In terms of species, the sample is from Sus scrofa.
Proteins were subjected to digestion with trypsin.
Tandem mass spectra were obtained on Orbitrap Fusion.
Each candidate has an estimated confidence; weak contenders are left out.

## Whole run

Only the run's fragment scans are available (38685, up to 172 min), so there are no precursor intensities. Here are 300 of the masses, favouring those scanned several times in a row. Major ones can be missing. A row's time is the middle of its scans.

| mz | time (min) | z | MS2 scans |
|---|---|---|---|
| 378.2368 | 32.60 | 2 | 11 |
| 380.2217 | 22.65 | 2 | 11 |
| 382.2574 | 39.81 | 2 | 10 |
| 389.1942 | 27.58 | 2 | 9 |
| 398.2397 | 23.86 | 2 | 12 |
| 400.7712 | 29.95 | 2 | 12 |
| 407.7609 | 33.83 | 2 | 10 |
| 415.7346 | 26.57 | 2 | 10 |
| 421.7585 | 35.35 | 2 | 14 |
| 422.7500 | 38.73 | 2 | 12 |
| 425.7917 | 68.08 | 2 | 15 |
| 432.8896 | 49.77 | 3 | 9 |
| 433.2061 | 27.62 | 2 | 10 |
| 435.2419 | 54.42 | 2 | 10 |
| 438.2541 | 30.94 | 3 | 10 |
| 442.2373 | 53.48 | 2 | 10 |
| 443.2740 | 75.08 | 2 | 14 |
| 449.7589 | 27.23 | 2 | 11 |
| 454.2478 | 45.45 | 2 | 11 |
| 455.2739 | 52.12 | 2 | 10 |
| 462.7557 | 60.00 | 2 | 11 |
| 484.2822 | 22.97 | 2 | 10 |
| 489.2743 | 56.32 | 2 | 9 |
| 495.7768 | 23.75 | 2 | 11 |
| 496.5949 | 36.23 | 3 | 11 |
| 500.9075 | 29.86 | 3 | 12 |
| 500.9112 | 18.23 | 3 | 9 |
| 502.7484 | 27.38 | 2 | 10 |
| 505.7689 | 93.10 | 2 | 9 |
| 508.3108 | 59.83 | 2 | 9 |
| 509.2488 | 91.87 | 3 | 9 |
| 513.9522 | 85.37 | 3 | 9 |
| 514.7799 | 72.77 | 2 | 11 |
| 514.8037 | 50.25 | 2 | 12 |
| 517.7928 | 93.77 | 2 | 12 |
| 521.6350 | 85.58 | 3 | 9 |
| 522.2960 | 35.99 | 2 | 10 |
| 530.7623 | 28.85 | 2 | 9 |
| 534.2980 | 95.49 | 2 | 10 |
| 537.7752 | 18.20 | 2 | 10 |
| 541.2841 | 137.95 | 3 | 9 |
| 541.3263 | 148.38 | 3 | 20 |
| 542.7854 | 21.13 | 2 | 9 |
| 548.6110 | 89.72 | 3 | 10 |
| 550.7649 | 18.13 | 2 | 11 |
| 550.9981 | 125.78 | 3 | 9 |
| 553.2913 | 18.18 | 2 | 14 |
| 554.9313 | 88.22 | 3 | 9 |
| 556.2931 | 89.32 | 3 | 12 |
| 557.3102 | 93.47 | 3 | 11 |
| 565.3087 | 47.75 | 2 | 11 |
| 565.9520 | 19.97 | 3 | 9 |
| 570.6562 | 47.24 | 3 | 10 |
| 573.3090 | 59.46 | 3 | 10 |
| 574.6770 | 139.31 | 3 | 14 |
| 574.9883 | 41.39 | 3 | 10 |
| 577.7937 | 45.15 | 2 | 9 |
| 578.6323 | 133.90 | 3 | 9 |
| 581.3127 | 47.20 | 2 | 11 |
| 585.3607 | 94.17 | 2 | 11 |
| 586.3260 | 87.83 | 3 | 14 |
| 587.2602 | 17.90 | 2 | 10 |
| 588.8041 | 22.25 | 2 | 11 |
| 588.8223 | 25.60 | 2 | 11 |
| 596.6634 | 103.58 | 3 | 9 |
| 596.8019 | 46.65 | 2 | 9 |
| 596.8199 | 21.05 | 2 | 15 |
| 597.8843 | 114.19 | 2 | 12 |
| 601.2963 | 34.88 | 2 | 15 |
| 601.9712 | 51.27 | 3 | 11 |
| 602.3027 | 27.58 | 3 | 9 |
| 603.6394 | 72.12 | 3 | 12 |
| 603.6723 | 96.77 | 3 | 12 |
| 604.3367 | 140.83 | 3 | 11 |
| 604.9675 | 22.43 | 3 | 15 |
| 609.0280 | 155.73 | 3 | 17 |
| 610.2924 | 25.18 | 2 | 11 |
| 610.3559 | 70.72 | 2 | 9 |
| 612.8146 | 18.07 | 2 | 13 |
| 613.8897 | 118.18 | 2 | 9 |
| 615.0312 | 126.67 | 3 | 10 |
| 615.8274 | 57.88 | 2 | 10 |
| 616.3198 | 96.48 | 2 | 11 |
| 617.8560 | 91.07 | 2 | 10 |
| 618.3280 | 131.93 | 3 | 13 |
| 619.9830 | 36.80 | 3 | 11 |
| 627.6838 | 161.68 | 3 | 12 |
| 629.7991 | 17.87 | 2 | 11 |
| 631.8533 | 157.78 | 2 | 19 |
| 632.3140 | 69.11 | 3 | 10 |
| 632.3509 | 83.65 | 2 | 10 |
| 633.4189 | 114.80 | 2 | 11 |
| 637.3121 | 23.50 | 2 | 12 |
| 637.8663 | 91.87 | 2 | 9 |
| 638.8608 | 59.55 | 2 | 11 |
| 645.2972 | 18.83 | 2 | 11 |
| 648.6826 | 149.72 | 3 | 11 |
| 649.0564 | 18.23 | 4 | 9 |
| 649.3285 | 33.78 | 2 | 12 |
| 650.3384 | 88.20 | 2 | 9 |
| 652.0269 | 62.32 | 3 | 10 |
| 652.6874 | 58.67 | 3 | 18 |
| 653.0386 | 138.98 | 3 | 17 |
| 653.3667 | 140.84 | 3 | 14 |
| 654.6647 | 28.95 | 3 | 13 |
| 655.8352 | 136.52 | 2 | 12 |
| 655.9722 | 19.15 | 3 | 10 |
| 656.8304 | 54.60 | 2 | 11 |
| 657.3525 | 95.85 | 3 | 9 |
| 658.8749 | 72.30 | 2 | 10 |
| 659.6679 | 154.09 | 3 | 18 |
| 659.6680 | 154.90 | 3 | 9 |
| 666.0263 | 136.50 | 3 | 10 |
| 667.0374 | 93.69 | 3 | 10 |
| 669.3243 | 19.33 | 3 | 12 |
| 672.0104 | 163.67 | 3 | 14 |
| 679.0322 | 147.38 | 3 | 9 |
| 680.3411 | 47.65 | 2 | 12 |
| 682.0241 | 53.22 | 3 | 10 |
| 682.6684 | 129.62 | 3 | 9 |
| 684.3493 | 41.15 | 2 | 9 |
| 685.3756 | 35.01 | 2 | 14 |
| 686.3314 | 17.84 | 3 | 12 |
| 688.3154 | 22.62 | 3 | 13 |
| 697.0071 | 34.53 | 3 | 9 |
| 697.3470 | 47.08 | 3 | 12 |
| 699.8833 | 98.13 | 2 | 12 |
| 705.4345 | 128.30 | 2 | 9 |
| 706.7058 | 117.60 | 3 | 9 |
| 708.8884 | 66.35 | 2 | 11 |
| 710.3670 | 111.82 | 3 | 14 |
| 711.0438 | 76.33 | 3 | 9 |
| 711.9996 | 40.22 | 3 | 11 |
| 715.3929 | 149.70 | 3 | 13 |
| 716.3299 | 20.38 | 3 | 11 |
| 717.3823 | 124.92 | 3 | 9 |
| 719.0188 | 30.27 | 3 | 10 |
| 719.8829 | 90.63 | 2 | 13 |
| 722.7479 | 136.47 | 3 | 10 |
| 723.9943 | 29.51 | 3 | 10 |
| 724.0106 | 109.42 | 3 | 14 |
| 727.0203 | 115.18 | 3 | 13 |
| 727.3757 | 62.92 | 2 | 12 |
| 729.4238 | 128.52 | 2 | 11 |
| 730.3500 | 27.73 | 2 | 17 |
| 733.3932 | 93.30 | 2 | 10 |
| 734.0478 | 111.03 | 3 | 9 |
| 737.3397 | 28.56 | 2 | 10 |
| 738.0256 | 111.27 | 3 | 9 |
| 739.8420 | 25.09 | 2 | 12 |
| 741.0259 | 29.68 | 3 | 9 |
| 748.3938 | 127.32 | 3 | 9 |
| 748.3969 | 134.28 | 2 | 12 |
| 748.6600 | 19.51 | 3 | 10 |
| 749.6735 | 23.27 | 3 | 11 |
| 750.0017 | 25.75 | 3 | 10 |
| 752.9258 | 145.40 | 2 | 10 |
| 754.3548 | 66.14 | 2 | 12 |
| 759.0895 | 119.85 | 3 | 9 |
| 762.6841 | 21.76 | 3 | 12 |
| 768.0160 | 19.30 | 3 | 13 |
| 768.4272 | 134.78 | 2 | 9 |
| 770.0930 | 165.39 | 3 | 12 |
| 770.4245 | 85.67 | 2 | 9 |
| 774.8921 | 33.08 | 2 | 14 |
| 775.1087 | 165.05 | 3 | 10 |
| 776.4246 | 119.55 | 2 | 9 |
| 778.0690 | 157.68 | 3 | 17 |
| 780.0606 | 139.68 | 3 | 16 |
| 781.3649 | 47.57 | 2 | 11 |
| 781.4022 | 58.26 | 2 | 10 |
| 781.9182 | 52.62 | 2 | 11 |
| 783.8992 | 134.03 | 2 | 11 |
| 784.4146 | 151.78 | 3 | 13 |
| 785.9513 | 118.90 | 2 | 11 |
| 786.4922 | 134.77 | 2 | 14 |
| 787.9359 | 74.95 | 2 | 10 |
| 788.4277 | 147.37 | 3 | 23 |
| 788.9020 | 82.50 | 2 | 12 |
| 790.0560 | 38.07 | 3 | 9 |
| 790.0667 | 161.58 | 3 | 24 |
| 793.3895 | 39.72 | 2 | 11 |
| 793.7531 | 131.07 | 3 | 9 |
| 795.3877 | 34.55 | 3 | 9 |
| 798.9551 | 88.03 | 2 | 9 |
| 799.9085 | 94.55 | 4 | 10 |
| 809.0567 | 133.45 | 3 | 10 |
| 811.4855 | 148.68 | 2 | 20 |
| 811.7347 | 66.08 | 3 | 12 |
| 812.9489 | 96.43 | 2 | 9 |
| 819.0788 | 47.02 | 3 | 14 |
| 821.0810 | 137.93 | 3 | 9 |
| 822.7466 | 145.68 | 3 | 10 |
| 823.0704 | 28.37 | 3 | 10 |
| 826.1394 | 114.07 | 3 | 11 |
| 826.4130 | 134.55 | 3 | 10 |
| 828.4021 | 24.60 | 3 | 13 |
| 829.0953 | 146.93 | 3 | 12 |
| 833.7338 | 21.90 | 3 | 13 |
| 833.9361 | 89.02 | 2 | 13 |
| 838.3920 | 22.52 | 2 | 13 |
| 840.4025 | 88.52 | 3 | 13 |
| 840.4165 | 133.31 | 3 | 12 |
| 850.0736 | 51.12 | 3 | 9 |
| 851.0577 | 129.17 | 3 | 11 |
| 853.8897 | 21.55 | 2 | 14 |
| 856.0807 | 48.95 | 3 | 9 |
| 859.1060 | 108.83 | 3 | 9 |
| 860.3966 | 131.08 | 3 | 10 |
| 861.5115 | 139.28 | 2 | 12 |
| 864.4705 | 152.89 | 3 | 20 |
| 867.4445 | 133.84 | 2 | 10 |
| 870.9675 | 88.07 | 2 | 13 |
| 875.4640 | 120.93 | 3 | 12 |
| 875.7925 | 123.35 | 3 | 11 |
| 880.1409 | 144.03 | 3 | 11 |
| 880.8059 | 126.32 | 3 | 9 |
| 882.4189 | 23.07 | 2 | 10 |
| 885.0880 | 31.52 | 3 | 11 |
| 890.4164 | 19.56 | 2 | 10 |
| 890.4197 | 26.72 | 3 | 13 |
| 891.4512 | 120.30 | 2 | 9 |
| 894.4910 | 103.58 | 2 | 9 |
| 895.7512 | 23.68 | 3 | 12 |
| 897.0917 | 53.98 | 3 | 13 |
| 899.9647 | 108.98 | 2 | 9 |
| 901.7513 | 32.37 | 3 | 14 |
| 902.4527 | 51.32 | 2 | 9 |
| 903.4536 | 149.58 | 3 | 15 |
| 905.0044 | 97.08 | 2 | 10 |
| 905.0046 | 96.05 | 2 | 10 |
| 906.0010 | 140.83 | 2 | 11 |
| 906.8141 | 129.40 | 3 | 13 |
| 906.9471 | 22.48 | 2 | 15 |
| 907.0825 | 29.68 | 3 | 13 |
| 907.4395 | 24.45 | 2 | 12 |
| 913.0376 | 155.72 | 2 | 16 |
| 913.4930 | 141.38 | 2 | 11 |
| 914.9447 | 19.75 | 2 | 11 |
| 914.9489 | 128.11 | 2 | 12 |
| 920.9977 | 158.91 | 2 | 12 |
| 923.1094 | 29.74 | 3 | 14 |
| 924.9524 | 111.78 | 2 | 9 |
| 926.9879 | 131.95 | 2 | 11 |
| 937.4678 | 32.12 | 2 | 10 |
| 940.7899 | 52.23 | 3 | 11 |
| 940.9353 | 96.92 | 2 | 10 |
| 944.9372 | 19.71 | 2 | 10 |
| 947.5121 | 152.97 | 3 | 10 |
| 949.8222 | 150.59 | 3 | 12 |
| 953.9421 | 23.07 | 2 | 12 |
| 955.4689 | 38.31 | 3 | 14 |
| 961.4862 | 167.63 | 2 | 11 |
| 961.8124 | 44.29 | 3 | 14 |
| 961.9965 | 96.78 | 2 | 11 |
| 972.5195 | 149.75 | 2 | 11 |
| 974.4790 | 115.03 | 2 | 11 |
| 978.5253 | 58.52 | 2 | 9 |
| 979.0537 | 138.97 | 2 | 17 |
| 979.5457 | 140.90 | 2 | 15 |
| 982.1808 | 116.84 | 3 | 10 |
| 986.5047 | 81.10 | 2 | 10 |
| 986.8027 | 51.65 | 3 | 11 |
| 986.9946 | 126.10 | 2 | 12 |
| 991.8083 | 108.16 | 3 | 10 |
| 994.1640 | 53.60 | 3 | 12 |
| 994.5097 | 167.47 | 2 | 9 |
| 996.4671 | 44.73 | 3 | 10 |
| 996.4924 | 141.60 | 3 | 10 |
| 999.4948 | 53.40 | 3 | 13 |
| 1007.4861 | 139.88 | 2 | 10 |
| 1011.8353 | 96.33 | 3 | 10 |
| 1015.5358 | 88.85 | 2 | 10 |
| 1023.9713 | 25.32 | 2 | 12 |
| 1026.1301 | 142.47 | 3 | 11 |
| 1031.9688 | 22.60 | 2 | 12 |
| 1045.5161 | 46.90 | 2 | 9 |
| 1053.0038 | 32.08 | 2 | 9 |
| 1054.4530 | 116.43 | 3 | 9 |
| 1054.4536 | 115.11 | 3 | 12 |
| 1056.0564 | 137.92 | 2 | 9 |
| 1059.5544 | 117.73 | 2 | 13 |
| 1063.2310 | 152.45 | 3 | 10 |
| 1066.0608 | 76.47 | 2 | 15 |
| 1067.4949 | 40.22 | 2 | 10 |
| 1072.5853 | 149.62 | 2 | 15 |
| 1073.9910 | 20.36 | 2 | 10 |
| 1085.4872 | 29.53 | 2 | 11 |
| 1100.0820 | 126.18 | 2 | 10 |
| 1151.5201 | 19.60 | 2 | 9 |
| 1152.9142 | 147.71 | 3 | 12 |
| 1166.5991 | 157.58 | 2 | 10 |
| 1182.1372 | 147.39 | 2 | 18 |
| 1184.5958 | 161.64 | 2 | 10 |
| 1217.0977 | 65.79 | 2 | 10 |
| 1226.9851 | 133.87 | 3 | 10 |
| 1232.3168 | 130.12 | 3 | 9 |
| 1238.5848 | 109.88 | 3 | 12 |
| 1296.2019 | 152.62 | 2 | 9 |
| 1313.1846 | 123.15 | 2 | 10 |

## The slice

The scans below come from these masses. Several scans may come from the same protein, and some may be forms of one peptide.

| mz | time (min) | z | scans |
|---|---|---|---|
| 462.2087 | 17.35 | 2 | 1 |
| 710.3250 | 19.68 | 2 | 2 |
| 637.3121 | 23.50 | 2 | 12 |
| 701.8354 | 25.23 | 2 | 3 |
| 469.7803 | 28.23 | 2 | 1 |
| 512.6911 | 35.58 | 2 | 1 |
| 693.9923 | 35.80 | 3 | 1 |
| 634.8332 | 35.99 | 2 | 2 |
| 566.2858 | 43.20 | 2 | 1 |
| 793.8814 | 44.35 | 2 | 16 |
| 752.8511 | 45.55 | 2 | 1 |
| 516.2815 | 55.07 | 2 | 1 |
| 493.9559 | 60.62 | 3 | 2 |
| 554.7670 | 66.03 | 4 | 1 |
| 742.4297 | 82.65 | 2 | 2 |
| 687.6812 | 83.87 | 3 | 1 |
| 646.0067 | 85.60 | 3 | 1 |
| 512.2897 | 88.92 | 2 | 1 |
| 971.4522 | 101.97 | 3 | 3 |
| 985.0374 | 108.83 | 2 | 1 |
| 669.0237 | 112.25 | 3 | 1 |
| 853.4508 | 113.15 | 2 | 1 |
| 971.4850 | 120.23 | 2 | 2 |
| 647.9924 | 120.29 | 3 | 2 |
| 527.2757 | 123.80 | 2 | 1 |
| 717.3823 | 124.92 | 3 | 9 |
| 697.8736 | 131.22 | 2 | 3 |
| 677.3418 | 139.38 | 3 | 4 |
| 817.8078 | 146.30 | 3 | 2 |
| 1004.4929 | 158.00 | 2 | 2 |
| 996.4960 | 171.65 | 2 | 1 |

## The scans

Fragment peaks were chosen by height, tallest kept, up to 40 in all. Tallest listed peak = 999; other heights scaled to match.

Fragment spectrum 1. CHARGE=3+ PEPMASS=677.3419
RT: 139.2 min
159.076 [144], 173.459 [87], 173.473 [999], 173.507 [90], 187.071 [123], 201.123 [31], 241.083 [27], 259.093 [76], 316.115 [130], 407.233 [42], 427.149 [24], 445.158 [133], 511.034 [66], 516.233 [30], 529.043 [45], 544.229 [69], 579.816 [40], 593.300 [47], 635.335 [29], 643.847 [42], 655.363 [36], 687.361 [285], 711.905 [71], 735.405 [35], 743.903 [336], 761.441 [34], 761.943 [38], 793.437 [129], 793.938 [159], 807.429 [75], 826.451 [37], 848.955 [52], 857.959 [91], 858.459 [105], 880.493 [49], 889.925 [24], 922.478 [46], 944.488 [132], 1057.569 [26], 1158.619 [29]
Annotated peaks: 159.076 [a2], 187.071 [b2], 201.123 [internal IS], 241.083 [internal EE-H2O], 259.093 [internal EE], 316.115 [b3], 407.233 [y3], 427.149 [b4-H2O], 445.158 [b4], 516.233 [a5], 544.229 [b5], 579.816 [y10²⁺], 593.300 [y5], 635.335 [y11-NH3²⁺], 643.847 [y11²⁺], 655.363 [y12-CH4SO²⁺], 687.361 [y12²⁺], 711.905 [y13-CH4SO²⁺], 743.903 [y13²⁺], 761.441 [y14-CH4SO²⁺], 761.943 [y14-CH4SO²⁺ isotope], 793.437 [y14²⁺], 793.938 [y14²⁺ isotope], 807.429 [y7], 848.955 [y15-H2O²⁺], 857.959 [y15²⁺], 858.459 [y15²⁺ isotope], 880.493 [y8-CH4SO], 922.478 [y16²⁺], 944.488 [y8], 1057.569 [y9], 1158.619 [y10]
Candidate: DAEEVISQTIHTIADM[Oxidation]IK, 99%
Protein: Collagen alpha-1(VI) chain (A0A480QX91)

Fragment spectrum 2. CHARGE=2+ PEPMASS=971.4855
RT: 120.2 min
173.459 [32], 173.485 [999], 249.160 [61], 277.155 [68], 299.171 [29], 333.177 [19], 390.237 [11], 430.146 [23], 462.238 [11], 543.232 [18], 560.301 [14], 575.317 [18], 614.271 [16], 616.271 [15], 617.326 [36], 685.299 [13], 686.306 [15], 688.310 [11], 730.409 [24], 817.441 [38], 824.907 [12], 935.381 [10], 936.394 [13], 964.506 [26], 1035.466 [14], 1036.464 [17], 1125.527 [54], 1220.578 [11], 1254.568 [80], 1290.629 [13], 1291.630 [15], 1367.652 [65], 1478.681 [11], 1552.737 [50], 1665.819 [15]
Annotated peaks: 249.160 [a2], 277.155 [b2], 299.171 [internal LGQ], 333.177 [y3], 390.237 [b3], 462.238 [internal YLGQ], 560.301 [y5], 575.317 [b5], 617.326 [y6], 730.409 [y7], 817.441 [b7], 824.907 [y15-NH3²⁺], 964.506 [y9], 1125.527 [b9], 1254.568 [y11], 1367.652 [y12], 1478.681 [b13-H2O], 1552.737 [y14], 1665.819 [y15]
Candidate: IYLGQLEC[Carboxymethyl]FSLGNLDAK, 99%
Protein: GDP-mannose 4,6-dehydratase (A0A8D0N0M0)

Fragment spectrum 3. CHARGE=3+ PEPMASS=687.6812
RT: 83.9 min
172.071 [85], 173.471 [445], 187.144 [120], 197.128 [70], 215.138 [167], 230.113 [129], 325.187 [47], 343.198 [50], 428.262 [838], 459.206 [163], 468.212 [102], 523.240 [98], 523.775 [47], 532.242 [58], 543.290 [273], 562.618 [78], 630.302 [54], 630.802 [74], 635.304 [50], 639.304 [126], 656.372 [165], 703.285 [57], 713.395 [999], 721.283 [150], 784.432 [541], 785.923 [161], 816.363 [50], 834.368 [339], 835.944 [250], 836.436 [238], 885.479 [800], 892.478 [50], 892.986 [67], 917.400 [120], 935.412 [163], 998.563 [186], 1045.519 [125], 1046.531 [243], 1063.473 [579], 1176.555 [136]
Annotated peaks: 187.144 [internal TL-CO], 197.128 [internal PV], 215.138 [internal TL], 230.113 [internal TQ], 325.187 [internal LTQ-H2O], 343.198 [internal LTQ], 428.262 [y4], 459.206 [b9-H2O²⁺], 468.212 [b9²⁺], 523.240 [b10-H2O²⁺], 532.242 [b10²⁺], 543.290 [y5], 630.302 [b12-H2O²⁺], 630.802 [b12-H2O²⁺ isotope], 639.304 [b12²⁺], 656.372 [y6], 713.395 [y7], 721.283 [b7], 784.432 [y8], 816.363 [b8-H2O], 834.368 [b8], 885.479 [y9], 917.400 [b9-H2O], 935.412 [b9], 998.563 [y10], 1063.473 [b10], 1176.555 [b11]
Candidate: KAC[Carboxymethyl]GDSTLTQITAGLDPVGR, 99%
Protein: Guanine nucleotide-binding protein G(I)/G(S)/G(T) subunit beta-2 (A0A480ZG01)

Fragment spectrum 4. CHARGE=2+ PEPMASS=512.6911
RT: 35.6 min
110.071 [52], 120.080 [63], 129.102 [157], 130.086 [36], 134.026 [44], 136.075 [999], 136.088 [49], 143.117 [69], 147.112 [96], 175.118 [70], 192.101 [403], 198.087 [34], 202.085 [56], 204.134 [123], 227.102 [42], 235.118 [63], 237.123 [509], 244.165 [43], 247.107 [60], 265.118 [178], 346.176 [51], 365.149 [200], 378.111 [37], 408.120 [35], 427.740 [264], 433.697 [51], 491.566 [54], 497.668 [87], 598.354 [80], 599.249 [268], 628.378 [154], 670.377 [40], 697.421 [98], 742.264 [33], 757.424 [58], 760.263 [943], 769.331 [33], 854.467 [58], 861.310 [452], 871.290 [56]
Annotated peaks: 120.080 [F immonium], 129.102 [y1-H2O], 130.086 [y1-NH3], 136.075 [Y immonium], 147.112 [y1], 204.134 [y2], 237.123 [a2], 247.107 [b2-H2O], 265.118 [b2], 365.149 [y3], 408.120 [b3-H2O], 599.249 [y5], 760.263 [y6], 861.310 [y7]
Candidate: YTC[Carboxymethyl]SFC[Carboxymethyl]GK, 99%
Protein: Large ribosomal subunit protein eL43 (A0A480VHC2)

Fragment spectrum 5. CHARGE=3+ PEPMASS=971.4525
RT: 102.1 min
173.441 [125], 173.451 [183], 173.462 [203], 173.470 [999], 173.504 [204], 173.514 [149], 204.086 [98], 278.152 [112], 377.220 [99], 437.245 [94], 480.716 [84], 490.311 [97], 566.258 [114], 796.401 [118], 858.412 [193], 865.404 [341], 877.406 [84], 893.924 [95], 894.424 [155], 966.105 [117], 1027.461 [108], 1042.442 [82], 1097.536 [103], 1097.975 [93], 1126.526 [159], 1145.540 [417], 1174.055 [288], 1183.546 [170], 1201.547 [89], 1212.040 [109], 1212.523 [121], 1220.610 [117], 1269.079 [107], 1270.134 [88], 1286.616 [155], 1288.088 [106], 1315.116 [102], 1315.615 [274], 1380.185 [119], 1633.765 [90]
Annotated peaks: 278.152 [y2], 377.220 [y3], 490.311 [y4], 566.258 [b6], 865.404 [y15²⁺], 893.924 [y16²⁺], 894.424 [y16²⁺ isotope], 1027.461 [b11], 1097.975 [b22²⁺], 1126.526 [b12], 1145.540 [y21²⁺], 1174.055 [y22²⁺], 1183.546 [b13], 1212.040 [b24²⁺], 1286.616 [y24²⁺], 1315.116 [y25²⁺], 1315.615 [y25²⁺ isotope]
Candidate: GPEGPQGPP[Oxidation]GHVGPP[Oxidation]GPDEC[Carboxymethyl]EILDIVMK, 30%
Protein: Collagen alpha-1(VI) chain (A0A480QX91), if the peptide is right

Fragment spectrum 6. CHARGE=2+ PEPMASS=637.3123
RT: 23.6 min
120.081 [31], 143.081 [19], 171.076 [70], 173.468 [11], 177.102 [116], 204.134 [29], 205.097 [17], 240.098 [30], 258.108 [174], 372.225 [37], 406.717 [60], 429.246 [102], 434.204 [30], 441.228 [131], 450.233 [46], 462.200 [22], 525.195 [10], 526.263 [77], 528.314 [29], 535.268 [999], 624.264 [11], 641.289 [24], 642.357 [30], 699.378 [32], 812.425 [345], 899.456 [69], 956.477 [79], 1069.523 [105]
Annotated peaks: no ion series assigned
Candidate: no confident match

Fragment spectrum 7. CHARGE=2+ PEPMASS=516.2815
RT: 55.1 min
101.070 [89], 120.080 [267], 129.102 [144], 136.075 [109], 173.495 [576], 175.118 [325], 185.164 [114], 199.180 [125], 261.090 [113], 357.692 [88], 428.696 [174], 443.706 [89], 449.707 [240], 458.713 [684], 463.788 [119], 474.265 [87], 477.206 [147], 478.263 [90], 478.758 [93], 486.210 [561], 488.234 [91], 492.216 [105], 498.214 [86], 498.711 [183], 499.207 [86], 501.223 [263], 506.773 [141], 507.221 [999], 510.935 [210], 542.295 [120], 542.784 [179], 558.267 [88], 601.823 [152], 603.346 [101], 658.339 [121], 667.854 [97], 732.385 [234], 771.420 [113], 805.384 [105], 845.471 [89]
Annotated peaks: no ion series assigned
Candidate: no reliable match

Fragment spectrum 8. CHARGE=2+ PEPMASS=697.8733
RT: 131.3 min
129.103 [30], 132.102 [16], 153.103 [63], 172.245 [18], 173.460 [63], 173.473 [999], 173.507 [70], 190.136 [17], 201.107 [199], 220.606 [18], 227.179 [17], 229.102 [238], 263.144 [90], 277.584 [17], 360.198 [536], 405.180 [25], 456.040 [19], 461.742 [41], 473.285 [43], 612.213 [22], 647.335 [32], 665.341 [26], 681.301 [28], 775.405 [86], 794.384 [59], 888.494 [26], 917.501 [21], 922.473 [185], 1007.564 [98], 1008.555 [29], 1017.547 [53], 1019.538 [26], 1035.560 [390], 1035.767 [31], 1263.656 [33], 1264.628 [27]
Annotated peaks: 132.102 [y1], 201.107 [internal PM-CO], 229.102 [internal PM], 263.144 [y2], 360.198 [y3], 405.180 [internal FEQ], 461.742 [b7²⁺], 473.285 [y4], 647.335 [b5], 775.405 [b6], 922.473 [b7], 1007.564 [a8], 1017.547 [b8-H2O], 1035.560 [b8], 1263.656 [b10]
Candidate: KIEFEQFLPML, 99%
Protein: Myosin light chain 1/3, skeletal muscle isoform (A0A8D0QDI6)

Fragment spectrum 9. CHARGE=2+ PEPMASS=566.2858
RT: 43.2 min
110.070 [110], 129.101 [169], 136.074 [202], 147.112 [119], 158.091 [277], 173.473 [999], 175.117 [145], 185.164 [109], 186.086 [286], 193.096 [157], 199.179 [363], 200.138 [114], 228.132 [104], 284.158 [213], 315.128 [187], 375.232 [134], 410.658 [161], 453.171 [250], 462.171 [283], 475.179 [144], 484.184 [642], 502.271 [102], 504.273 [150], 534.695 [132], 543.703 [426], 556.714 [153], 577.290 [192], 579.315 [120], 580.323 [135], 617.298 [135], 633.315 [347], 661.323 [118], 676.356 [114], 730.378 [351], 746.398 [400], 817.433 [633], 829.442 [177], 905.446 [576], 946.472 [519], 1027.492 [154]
Annotated peaks: 158.091 [a2], 175.117 [y1], 186.086 [b2], 315.128 [b3], 375.232 [y3], 504.273 [y4], 633.315 [y5], 746.398 [y6], 817.433 [y7], 946.472 [y8]
Candidate: NAEALEELSR, 99%
Protein: Dehydrogenase/reductase SDR family member 7B (DHRS7B, A0A8D0RQB6)

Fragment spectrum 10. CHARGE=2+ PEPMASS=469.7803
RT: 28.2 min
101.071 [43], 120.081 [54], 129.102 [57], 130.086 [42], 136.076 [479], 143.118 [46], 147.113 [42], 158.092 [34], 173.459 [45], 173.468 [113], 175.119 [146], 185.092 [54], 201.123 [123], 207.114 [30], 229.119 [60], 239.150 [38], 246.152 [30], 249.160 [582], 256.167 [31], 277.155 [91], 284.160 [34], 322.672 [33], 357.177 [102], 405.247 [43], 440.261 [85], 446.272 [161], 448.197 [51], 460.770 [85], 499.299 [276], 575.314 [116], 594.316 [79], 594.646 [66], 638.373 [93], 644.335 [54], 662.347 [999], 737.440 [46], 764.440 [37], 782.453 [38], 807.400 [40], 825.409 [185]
Annotated peaks: 158.092 [y1-NH3], 175.119 [y1], 185.092 [b2], 256.167 [a3], 284.160 [b3], 440.261 [b4], 460.770 [p-H2O²⁺], 499.299 [y5], 638.373 [y6-NH3], 737.440 [y7-NH3], 764.440 [b8]
Candidate: [Acetyl]-AAVRPGLGR, 99%
Protein: Isochorismatase domain containing 2 (ISOC2, A0A5G2QW66)

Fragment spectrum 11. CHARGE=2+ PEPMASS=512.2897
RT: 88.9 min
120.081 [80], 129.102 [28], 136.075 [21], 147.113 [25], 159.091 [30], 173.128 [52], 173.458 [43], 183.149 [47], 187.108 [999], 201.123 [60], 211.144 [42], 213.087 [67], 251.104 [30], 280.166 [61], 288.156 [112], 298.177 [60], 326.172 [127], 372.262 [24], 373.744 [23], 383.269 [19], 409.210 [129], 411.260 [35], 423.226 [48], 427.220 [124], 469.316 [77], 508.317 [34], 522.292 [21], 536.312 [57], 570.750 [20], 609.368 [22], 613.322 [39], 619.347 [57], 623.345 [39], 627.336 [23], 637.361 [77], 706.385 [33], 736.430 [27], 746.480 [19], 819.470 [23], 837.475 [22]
Annotated peaks: 173.128 [a2], 183.149 [internal PL-CO], 187.108 [y2], 201.123 [b2], 211.144 [internal PL], 213.087 [internal PD], 280.166 [b3-H2O], 288.156 [y3], 298.177 [b3], 326.172 [internal LPD], 383.269 [a4], 411.260 [b4], 423.226 [internal PLPD], 427.220 [internal PDIT], 508.317 [b5], 536.312 [internal PLPDI], 613.322 [y6], 623.345 [b6], 637.361 [internal PLPDIT], 736.430 [b7], 819.470 [b8-H2O], 837.475 [b8]
Candidate: ISPLPDITPA, 99%
Protein: Fibrinogen alpha chain (A0A8D1JIP8)

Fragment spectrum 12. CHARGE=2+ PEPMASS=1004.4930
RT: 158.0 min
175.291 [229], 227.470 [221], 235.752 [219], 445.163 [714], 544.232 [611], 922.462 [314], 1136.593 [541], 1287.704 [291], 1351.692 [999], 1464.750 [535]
Annotated peaks: 445.163 [b4], 544.232 [b5], 922.462 [y8], 1136.593 [y10], 1351.692 [y12], 1464.750 [y13]
Candidate: DAEEVISQTIDTIADM[Oxidation]IK, 90%
Protein: a variant or close relative of Collagen alpha-1(VI) chain (A0A480QX91)

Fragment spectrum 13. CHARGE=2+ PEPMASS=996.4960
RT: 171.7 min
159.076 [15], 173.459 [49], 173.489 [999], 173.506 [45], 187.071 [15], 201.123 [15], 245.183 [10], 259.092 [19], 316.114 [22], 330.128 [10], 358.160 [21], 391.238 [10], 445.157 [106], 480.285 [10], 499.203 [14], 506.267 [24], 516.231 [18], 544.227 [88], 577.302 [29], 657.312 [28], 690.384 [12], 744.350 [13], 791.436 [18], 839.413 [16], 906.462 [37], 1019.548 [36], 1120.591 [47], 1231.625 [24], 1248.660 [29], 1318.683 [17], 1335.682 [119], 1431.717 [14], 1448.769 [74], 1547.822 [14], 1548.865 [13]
Compared with scan 12, the neutral mass is about 15.99 Da lighter. Recurring here: that scan's b4 and b5. Shifted by that mass: that scan's y8 to 906.462, y10 to 1120.591, y12 to 1335.682, y13 to 1448.769.
Annotated peaks: 159.076 [a2], 187.071 [b2], 316.114 [b3], 330.128 [internal AEE], 358.160 [internal EEV], 391.238 [y3], 445.157 [b4], 506.267 [y4], 516.231 [a5], 544.227 [b5], 577.302 [y5], 657.312 [b6], 690.384 [y6], 744.350 [b7], 791.436 [y7], 906.462 [y8], 1019.548 [y9], 1120.591 [y10], 1231.625 [y11-NH3], 1248.660 [y11], 1335.682 [y12], 1448.769 [y13], 1547.822 [y14]
Candidate: DAEEVISQTIDTIADMIK, 99%
Protein: a variant or close relative of Collagen alpha-1(VI) chain (A0A480QX91)

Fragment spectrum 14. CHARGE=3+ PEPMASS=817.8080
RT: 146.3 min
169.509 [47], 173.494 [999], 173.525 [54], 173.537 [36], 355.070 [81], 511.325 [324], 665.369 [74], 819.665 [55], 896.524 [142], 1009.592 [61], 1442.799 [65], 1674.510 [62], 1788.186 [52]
Annotated peaks: 511.325 [y5], 665.369 [b13²⁺], 896.524 [y9], 1009.592 [y10], 1442.799 [b14]
Candidate: KSSGLDLSLVTDLLLGQSLPPLGK, 60%
Protein: Long palate lung and nasal epithelium protein 5 (BPIFB5, A0A4X1T131), if the peptide is right

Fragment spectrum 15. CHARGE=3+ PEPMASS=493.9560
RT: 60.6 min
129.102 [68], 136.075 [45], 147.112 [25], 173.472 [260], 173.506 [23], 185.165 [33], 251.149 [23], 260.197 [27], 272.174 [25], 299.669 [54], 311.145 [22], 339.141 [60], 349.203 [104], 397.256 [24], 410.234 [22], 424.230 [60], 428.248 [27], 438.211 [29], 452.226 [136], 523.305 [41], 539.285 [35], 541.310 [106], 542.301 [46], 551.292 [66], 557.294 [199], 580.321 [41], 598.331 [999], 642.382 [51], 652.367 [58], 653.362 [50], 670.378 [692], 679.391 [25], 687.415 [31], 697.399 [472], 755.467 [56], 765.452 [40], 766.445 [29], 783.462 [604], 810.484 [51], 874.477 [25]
Annotated peaks: 129.102 [y1-H2O], 147.112 [y1], 251.149 [internal HL], 260.197 [y2], 299.669 [y6²⁺], 339.141 [internal GGSH], 349.203 [y7²⁺], 397.256 [y3], 428.248 [b4], 539.285 [b5-H2O], 541.310 [y5], 542.301 [b11²⁺], 557.294 [b5], 580.321 [y6-H2O], 598.331 [y6], 642.382 [a6], 652.367 [b6-H2O], 670.378 [b6], 679.391 [y7-H2O], 697.399 [y7], 755.467 [a7], 765.452 [b7-H2O], 783.462 [b7], 810.484 [y8]
Candidate: KGLEELLVGGSHLK, 99%
Protein: Collagen alpha-1(VI) chain (A0A480QX91)

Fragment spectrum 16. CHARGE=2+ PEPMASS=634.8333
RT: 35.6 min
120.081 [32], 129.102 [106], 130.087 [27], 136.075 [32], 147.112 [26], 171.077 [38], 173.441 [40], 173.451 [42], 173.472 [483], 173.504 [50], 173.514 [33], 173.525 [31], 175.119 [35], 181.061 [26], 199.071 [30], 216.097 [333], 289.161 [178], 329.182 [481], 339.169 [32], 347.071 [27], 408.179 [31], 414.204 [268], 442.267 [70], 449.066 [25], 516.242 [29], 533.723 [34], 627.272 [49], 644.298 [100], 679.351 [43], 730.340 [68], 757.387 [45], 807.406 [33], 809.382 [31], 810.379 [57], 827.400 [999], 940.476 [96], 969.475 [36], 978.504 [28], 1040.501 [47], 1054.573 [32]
Annotated peaks: 175.119 [y1], 199.071 [b2-NH3], 216.097 [b2], 289.161 [y2], 329.182 [b3], 414.204 [y7²⁺], 442.267 [b4], 730.340 [y6], 809.382 [y7-H2O], 810.379 [y7-NH3], 827.400 [y7], 940.476 [y8]
Candidate: SQLLPPTQN[Deamidated]NR, 95%
Protein: Collagen alpha-1(VI) chain (A0A480QX91)

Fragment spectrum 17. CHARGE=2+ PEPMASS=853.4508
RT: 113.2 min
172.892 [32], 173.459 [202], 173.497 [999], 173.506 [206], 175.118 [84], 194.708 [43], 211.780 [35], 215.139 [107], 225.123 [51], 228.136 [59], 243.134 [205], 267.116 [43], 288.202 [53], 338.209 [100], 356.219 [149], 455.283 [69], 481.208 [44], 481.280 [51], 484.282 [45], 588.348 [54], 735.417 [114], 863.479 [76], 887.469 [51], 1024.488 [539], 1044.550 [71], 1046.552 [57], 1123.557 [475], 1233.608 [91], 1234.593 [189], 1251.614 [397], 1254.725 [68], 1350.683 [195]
Annotated peaks: 175.118 [y1], 215.139 [a2], 225.123 [b2-H2O], 228.136 [internal VQ], 243.134 [b2], 288.202 [y2], 338.209 [b3-H2O], 356.219 [b3], 455.283 [b4], 484.282 [y4-NH3], 588.348 [y5], 735.417 [y6], 863.479 [y7], 1024.488 [y8], 1123.557 [y9], 1233.608 [y10-H2O], 1234.593 [y10-NH3], 1251.614 [y10], 1350.683 [y11]
Candidate: ELLVQVC[Carboxymethyl]QFSNVLR, 99%
Protein: Propionate--CoA ligase (ACSS2, A0A8D1WY44)

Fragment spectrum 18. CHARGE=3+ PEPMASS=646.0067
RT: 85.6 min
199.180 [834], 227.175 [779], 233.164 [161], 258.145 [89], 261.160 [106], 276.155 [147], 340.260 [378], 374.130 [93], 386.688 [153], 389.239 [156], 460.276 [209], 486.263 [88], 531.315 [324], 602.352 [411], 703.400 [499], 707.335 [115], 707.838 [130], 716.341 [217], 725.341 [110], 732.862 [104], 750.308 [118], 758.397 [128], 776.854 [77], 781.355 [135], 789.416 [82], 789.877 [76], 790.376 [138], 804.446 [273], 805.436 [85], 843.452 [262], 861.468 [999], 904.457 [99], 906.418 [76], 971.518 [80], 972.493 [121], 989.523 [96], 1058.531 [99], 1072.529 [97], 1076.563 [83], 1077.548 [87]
Annotated peaks: 199.180 [a2], 227.175 [b2], 233.164 [internal LF-CO], 258.145 [y2-H2O], 261.160 [internal LF], 276.155 [y2], 340.260 [b3], 374.130 [internal SDGN], 389.239 [y3], 460.276 [y4], 486.263 [y10-H2O²⁺], 531.315 [y5], 602.352 [y6], 703.400 [y7], 716.341 [y15-H2O²⁺], 725.341 [y15²⁺], 789.877 [y16-H2O²⁺], 790.376 [y16-H2O²⁺ isotope], 804.446 [y8], 843.452 [y9-H2O], 861.468 [y9], 971.518 [y10-H2O], 972.493 [y10-NH3], 989.523 [y10], 1076.563 [y11]
Candidate: LLLFSDGNSQGTTAAAIEK, 99%
Protein: Collagen alpha-1(VI) chain (A0A480QX91)

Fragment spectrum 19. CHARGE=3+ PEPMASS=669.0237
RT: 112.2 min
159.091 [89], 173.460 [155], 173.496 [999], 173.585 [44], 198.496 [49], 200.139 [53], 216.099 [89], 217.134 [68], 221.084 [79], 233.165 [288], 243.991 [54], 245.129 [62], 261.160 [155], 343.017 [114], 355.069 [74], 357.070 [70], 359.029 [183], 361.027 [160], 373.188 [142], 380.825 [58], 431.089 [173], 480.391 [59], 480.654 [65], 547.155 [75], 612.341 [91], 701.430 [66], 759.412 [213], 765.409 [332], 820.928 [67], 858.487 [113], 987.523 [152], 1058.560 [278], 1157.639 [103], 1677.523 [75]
Annotated peaks: 233.165 [a2], 261.160 [b2], 373.188 [internal QPF], 612.341 [y6], 759.412 [y7], 765.409 [y14²⁺], 820.928 [y15-NH3²⁺], 858.487 [y8], 987.523 [y9], 1058.560 [y10], 1157.639 [y11]
Candidate: FLSQPFQVAEVFTGHLGK, 90%
Protein: ATP synthase subunit beta (ATP5F1B, K7GLT8)

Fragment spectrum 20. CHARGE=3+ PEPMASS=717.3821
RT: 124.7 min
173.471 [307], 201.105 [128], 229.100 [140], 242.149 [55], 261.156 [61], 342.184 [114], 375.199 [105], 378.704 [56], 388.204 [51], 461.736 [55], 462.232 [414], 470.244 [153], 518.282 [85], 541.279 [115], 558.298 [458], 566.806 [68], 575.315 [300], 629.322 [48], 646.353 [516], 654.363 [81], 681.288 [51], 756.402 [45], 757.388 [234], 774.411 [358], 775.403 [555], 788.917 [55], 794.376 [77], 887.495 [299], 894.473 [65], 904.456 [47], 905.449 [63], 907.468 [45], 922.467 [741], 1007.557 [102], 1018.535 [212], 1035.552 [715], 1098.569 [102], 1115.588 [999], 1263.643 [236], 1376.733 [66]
Relative to scan 8, this peptide measures about 755.39 Da heavier. Shared peaks include scan 8's b6, b7, b7²⁺, b8 and b10. Shifted by that mass: that scan's y1 to 887.495 (y8 here), y2 to 1018.535 (y9 here), y3 to 1115.588 (y10 here).
Annotated peaks: 201.105 [internal PM-CO], 229.100 [internal PM], 242.149 [internal LQ], 261.156 [y2], 342.184 [internal LPM], 375.199 [y3], 378.704 [y7-H2O²⁺], 388.204 [b6²⁺], 461.736 [b7²⁺], 462.232 [y4], 470.244 [internal PMLQ], 518.282 [b8²⁺], 541.279 [internal PMLQA], 558.298 [y10²⁺], 566.806 [b9²⁺], 575.315 [y5], 646.353 [y6], 654.363 [internal PMLQAI], 756.402 [y7-H2O], 757.388 [b6-H2O], 774.411 [y7], 775.403 [b6], 887.495 [y8], 894.473 [a7], 904.456 [b7-H2O], 905.449 [b7-NH3], 922.467 [b7], 1007.557 [a8], 1018.535 [y9], 1035.552 [b8], 1098.569 [y10-NH3], 1115.588 [y10], 1263.643 [b10], 1376.733 [b11]
Candidate: KIEFEQFLPMLQAISNNK, 99%
Protein: Myosin light chain 1/3, skeletal muscle isoform (A0A8D0QDI6)

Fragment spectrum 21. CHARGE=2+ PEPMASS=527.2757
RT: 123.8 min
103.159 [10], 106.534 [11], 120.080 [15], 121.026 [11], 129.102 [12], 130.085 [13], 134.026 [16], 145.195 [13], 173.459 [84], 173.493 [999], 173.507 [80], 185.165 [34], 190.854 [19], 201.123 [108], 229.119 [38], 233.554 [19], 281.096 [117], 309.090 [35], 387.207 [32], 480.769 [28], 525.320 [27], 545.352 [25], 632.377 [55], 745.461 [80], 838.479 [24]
Annotated peaks: 120.080 [F immonium], 129.102 [y1-H2O], 130.085 [y1-NH3], 134.026 [a1], 281.096 [a2], 309.090 [b2], 545.352 [y4], 632.377 [y5], 745.461 [y6]
Candidate: C[Carboxymethyl]FLSWLVK, 90%
Protein: Regulator of nonsense transcripts 1 (UPF1, A0A8D1VEP4)

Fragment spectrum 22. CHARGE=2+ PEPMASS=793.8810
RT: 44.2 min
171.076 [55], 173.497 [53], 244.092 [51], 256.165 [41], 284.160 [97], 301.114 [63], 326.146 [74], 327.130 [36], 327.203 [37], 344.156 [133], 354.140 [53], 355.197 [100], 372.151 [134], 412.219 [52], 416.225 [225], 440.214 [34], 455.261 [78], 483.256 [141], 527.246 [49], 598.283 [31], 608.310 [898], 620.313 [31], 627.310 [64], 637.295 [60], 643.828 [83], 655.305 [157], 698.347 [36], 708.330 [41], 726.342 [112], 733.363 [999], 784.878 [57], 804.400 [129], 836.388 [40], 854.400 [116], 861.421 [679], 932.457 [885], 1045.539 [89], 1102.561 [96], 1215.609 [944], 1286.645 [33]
Annotated peaks: no ion series assigned
Candidate: no peptide assigned

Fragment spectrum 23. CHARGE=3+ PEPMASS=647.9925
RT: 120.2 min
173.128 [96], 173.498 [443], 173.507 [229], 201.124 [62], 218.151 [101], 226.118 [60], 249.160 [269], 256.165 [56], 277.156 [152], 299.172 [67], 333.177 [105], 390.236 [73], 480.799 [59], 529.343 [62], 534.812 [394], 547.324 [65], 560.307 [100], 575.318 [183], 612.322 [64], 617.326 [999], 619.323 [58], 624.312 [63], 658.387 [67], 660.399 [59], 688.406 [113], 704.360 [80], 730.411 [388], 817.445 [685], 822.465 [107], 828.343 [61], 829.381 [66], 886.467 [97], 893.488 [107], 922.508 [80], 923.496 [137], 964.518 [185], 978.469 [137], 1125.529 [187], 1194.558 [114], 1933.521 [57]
Same neutral mass as scan 2, in a different charge state and at about the same time. Recurring here: scan 2's b5, b7, b9, y3, y5, y6, y7 and y9.
Annotated peaks: 201.124 [y2-NH3], 218.151 [y2], 249.160 [a2], 277.156 [b2], 299.172 [internal LGQ], 333.177 [y3], 390.236 [b3], 547.324 [a5], 560.307 [y5], 575.318 [b5], 617.326 [y6], 688.406 [b6], 730.411 [y7], 817.445 [b7], 964.518 [y9], 978.469 [b8], 1125.529 [b9], 1194.558 [b10-H2O]
Candidate: IYLGQLEC[Carboxymethyl]FSLGNLDAK, 99%
Protein: GDP-mannose 4,6-dehydratase (A0A8D0N0M0)

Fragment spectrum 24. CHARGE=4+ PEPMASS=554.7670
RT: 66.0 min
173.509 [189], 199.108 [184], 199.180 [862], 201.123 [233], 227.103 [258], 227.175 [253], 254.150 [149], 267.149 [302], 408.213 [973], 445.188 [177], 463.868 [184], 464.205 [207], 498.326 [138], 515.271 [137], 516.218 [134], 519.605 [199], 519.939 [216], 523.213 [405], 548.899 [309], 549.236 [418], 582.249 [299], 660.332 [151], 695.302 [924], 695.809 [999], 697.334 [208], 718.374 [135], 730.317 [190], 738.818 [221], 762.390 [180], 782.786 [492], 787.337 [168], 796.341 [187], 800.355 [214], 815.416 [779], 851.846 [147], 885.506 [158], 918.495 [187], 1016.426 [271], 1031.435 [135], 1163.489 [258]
Annotated peaks: 199.180 [a2], 227.175 [b2], 267.149 [y2-NH3], 445.188 [y3], 463.868 [y11³⁺], 464.205 [y11³⁺ isotope], 498.326 [b5], 582.249 [y4], 695.302 [y11²⁺], 695.809 [y11²⁺ isotope], 738.818 [y12²⁺], 787.337 [y13-NH3²⁺], 800.355 [y6], 1016.426 [y8], 1163.489 [y9]
Candidate: IIGTLQNSPEFSEAFHC[Carboxymethyl]HK, 99%
Protein: Neprilysin (A0A8D2ADQ3)

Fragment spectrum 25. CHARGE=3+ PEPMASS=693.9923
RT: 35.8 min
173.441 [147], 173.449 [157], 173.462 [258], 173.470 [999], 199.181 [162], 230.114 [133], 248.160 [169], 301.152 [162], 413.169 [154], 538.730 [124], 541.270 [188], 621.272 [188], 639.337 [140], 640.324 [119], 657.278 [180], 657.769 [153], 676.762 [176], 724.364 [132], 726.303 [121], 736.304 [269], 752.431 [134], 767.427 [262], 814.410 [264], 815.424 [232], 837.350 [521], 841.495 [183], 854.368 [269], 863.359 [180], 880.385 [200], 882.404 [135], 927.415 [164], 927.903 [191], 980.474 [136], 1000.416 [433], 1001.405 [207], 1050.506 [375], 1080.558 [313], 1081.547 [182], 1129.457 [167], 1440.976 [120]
Annotated peaks: 199.181 [a2], 248.160 [y2], 413.169 [internal PGEE], 621.272 [y5], 657.278 [y11²⁺], 736.304 [y6], 767.427 [b7], 837.350 [y7], 863.359 [y15²⁺], 927.415 [y16²⁺], 1000.416 [y8], 1080.558 [b10], 1129.457 [y9]
Candidate: LLKPGEEPSEYTDEEDTK, 99%
Protein: Membrane-associated progesterone receptor component 1 (PGRMC2, A0A4X1VFE0)

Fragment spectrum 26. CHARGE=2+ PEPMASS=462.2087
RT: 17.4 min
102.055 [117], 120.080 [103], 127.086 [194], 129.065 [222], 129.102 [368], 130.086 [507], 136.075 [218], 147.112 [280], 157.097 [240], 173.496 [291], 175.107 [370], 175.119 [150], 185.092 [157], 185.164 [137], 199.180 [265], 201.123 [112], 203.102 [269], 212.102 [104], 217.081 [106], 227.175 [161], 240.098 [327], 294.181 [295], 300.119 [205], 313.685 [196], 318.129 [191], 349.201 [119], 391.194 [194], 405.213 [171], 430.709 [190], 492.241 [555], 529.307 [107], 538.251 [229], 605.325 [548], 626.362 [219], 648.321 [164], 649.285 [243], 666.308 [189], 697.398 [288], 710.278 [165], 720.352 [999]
Annotated peaks: 102.055 [a1], 120.080 [F immonium], 129.102 [y1-H2O], 130.086 [y1-NH3], 147.112 [y1], 240.098 [b2-H2O], 294.181 [y2], 405.213 [y3-H2O], 538.251 [y4], 649.285 [y5-NH3], 666.308 [y5]
Candidate: EQQDEFK, 98%
Protein: Myosin light chain 1/3, skeletal muscle isoform (A0A8D0QDI6)

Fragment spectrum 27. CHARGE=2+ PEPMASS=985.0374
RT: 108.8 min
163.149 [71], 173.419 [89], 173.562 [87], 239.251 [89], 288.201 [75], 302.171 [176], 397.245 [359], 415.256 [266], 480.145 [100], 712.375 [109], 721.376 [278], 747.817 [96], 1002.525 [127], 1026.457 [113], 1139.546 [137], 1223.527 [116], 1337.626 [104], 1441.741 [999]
Annotated peaks: 302.171 [b3], 397.245 [b4-H2O], 415.256 [b4], 712.375 [y15-H2O²⁺], 721.376 [y15²⁺], 1002.525 [y10], 1441.741 [y15]
Candidate: TVTLIPGDGIGPEISAAVMK, 60%
Protein: Isocitrate dehydrogenase [NAD] subunit alpha, mitochondrial (IDH3A, P56471), if the peptide is right

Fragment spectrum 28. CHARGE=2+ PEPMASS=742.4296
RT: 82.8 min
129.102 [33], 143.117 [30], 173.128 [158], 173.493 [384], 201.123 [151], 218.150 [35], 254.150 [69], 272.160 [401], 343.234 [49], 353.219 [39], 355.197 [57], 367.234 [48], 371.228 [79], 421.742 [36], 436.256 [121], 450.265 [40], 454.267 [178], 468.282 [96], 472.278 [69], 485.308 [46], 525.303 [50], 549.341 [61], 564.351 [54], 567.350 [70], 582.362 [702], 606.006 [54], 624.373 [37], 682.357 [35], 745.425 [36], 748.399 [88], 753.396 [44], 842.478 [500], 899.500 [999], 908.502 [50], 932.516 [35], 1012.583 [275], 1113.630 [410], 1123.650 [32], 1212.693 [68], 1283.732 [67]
Annotated peaks: 129.102 [y1-H2O], 173.128 [a2], 201.123 [b2], 218.150 [y2], 254.150 [b3-H2O], 272.160 [b3], 343.234 [a4], 353.219 [b4-H2O], 371.228 [b4], 421.742 [y8²⁺], 436.256 [internal PPGLA], 454.267 [b5-H2O], 468.282 [y5-NH3], 472.278 [b5], 485.308 [y5], 567.350 [b6-H2O], 582.362 [y6], 624.373 [b7-H2O], 745.425 [y7], 842.478 [y8], 899.500 [y9], 1012.583 [y10], 1113.630 [y11], 1212.693 [y12], 1283.732 [y13]
Candidate: SIAVTLGPYPPGLAK, 99%
Protein: Long palate lung and nasal epithelium protein 5 (BPIFB5, A0A4X1T131)

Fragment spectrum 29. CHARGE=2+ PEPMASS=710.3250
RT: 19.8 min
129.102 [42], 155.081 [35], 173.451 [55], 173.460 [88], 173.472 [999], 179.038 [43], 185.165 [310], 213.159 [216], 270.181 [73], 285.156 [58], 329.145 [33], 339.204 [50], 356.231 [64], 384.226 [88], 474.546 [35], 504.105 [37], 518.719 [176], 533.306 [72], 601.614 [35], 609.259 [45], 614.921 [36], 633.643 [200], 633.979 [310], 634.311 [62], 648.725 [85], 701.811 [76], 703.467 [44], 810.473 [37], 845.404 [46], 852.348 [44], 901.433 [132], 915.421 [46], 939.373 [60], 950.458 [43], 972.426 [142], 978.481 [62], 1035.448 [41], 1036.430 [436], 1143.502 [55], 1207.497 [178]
Annotated peaks: 129.102 [y1-H2O], 185.165 [a2], 213.159 [b2], 270.181 [b3], 285.156 [internal LGN], 356.231 [a4], 384.226 [b4], 518.719 [y9²⁺], 609.259 [y5], 701.811 [p-NH3²⁺], 852.348 [y7], 939.373 [y8], 972.426 [y9-CH4SO], 1036.430 [y9], 1143.502 [y11-CH4SO], 1207.497 [y11]
Candidate: VLGNPSNEEM[Oxidation]N[Deamidated]AK, 85% or VLGNPSN[Deamidated]EEM[Oxidation]NAK, 5%
Protein: Myosin light chain 1/3, skeletal muscle isoform (A0A8D0QDI6)

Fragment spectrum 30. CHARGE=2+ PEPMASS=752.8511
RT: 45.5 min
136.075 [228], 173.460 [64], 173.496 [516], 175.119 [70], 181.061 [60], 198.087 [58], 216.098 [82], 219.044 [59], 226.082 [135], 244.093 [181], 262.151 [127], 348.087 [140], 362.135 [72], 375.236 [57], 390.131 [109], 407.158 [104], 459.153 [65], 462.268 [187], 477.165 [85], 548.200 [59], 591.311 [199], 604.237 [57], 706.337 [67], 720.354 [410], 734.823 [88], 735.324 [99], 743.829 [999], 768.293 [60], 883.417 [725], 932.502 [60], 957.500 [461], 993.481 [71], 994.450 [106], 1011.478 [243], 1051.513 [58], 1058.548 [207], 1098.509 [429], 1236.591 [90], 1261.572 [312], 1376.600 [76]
Annotated peaks: 219.044 [b2], 348.087 [b3], 548.200 [b5], 957.500 [y9], 1058.548 [y10]
Candidate: GC[Carboxymethyl]EVTPDVNISGQK, 90%
Protein: FERM domain containing kindlin 2 (FERMT2, A0A8D0MDH7)
Likely co-fragmented peptide: QDYSQYEESISR (2+, m/z 752.83): 175.119 [y1], 244.093 [b2], 262.151 [y2], 375.236 [y3], 407.158 [b3], 462.268 [y4], 591.311 [y5], 720.354 [y6], 883.417 [y7], 1011.478 [y8], 1098.509 [y9], 1261.572 [y10], 1376.600 [y11]

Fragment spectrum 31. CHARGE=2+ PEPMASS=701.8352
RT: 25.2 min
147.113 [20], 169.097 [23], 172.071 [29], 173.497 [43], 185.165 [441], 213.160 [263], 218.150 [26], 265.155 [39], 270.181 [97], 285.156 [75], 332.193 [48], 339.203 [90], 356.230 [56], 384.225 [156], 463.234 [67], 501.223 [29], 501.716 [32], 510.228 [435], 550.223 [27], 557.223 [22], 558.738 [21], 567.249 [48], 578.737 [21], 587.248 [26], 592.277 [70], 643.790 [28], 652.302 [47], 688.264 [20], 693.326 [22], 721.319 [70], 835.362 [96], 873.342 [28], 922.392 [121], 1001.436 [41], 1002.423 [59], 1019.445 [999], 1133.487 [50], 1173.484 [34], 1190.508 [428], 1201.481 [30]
Relative to scan 29, this peptide measures about 16.98 Da lighter. The peaks in common include scan 29's b2, b3 and b4. Moved by the same mass, divided by the ion's charge: scan 29's y5 to 592.277, y7 to 835.362, y8 to 922.392, y9 to 1019.445, y9²⁺ to 510.228.
Annotated peaks: 147.113 [y1], 172.071 [internal GN], 185.165 [a2], 213.160 [b2], 218.150 [y2], 270.181 [b3], 285.156 [internal LGN], 332.193 [y3], 356.230 [a4], 384.225 [b4], 463.234 [y4], 501.223 [y9-H2O²⁺], 501.716 [y9-NH3²⁺], 510.228 [y9²⁺], 557.223 [internal PSNEE], 558.738 [y10-NH3²⁺], 567.249 [y10²⁺], 587.248 [y11-NH3²⁺], 592.277 [y5], 643.790 [y12-NH3²⁺], 652.302 [y12²⁺], 688.264 [internal PSNEEM], 693.326 [p-NH3²⁺], 721.319 [y6], 835.362 [y7], 922.392 [y8], 1001.436 [y9-H2O], 1002.423 [y9-NH3], 1019.445 [y9], 1133.487 [y10], 1173.484 [y11-NH3], 1190.508 [y11]
Candidate: VLGNPSNEEMNAK, 99%
Protein: Myosin light chain 1/3, skeletal muscle isoform (A0A8D0QDI6)

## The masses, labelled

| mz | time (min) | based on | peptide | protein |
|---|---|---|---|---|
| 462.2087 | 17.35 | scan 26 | EQQDEFK | Myosin light chain 1/3, skeletal muscle isoform (A0A8D0QDI6) |
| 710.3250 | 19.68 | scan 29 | VLGNPSNEEM[Oxidation]N[Deamidated]AK (site uncertain) | Myosin light chain 1/3, skeletal muscle isoform (A0A8D0QDI6) |
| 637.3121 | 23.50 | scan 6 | not assigned | - |
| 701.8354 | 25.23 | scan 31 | VLGNPSNEEMNAK | Myosin light chain 1/3, skeletal muscle isoform (A0A8D0QDI6) |
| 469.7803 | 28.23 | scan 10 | [Acetyl]-AAVRPGLGR | ISOC2 |
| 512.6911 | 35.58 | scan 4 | YTC[Carboxymethyl]SFC[Carboxymethyl]GK | Large ribosomal subunit protein eL43 (A0A480VHC2) |
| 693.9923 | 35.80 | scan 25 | LLKPGEEPSEYTDEEDTK | PGRMC2 |
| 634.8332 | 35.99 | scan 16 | SQLLPPTQN[Deamidated]NR | Collagen alpha-1(VI) chain (A0A480QX91) |
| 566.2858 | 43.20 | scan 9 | NAEALEELSR | DHRS7B |
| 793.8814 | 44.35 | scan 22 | not assigned | - |
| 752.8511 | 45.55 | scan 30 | GC[Carboxymethyl]EVTPDVNISGQK | FERMT2 |
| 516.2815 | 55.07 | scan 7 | not assigned | - |
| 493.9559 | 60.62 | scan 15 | KGLEELLVGGSHLK | Collagen alpha-1(VI) chain (A0A480QX91) |
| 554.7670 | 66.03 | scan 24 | IIGTLQNSPEFSEAFHC[Carboxymethyl]HK | Neprilysin (A0A8D2ADQ3) |
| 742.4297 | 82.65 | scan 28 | SIAVTLGPYPPGLAK | BPIFB5 |
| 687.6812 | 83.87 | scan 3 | KAC[Carboxymethyl]GDSTLTQITAGLDPVGR | Guanine nucleotide-binding protein G(I)/G(S)/G(T) subunit beta-2 (A0A480ZG01) |
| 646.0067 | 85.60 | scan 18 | LLLFSDGNSQGTTAAAIEK | Collagen alpha-1(VI) chain (A0A480QX91) |
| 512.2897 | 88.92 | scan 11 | ISPLPDITPA | Fibrinogen alpha chain (A0A8D1JIP8) |
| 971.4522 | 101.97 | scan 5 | GPEGPQGPP[Oxidation]GHVGPP[Oxidation]GPDEC[Carboxymethyl]EILDIVMK (only a guess) | Collagen alpha-1(VI) chain (A0A480QX91), if the peptide is right |
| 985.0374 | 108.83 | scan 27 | TVTLIPGDGIGPEISAAVMK (uncertain) | IDH3A, if the peptide is right |
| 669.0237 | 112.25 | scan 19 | FLSQPFQVAEVFTGHLGK | ATP5F1B |
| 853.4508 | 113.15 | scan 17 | ELLVQVC[Carboxymethyl]QFSNVLR | ACSS2 |
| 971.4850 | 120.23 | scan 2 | IYLGQLEC[Carboxymethyl]FSLGNLDAK | GDP-mannose 4,6-dehydratase (A0A8D0N0M0) |
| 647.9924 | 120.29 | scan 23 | IYLGQLEC[Carboxymethyl]FSLGNLDAK | GDP-mannose 4,6-dehydratase (A0A8D0N0M0) |
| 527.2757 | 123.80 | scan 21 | C[Carboxymethyl]FLSWLVK | UPF1 |
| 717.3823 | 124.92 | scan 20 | KIEFEQFLPMLQAISNNK | Myosin light chain 1/3, skeletal muscle isoform (A0A8D0QDI6) |
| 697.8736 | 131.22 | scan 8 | KIEFEQFLPML | Myosin light chain 1/3, skeletal muscle isoform (A0A8D0QDI6) |
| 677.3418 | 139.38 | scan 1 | DAEEVISQTIHTIADM[Oxidation]IK | Collagen alpha-1(VI) chain (A0A480QX91) |
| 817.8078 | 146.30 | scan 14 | KSSGLDLSLVTDLLLGQSLPPLGK (uncertain) | BPIFB5, if the peptide is right |
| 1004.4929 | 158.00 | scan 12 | DAEEVISQTIDTIADM[Oxidation]IK | a variant or close relative of Collagen alpha-1(VI) chain (A0A480QX91) |
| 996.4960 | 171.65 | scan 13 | DAEEVISQTIDTIADMIK | a variant or close relative of Collagen alpha-1(VI) chain (A0A480QX91) |

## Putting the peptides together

- Scans 1, 12, 13, 15, 16 and 18: 5 peptides of Collagen alpha-1(VI) chain (A0A480QX91) or of its close relatives. Scan 5 may belong here too.
- Scans 8, 20, 26, 29 and 31: 4 peptides of Myosin light chain 1/3, skeletal muscle isoform (A0A8D0QDI6). These scans cover residues 53-59 and 97-127 of its 197 residues.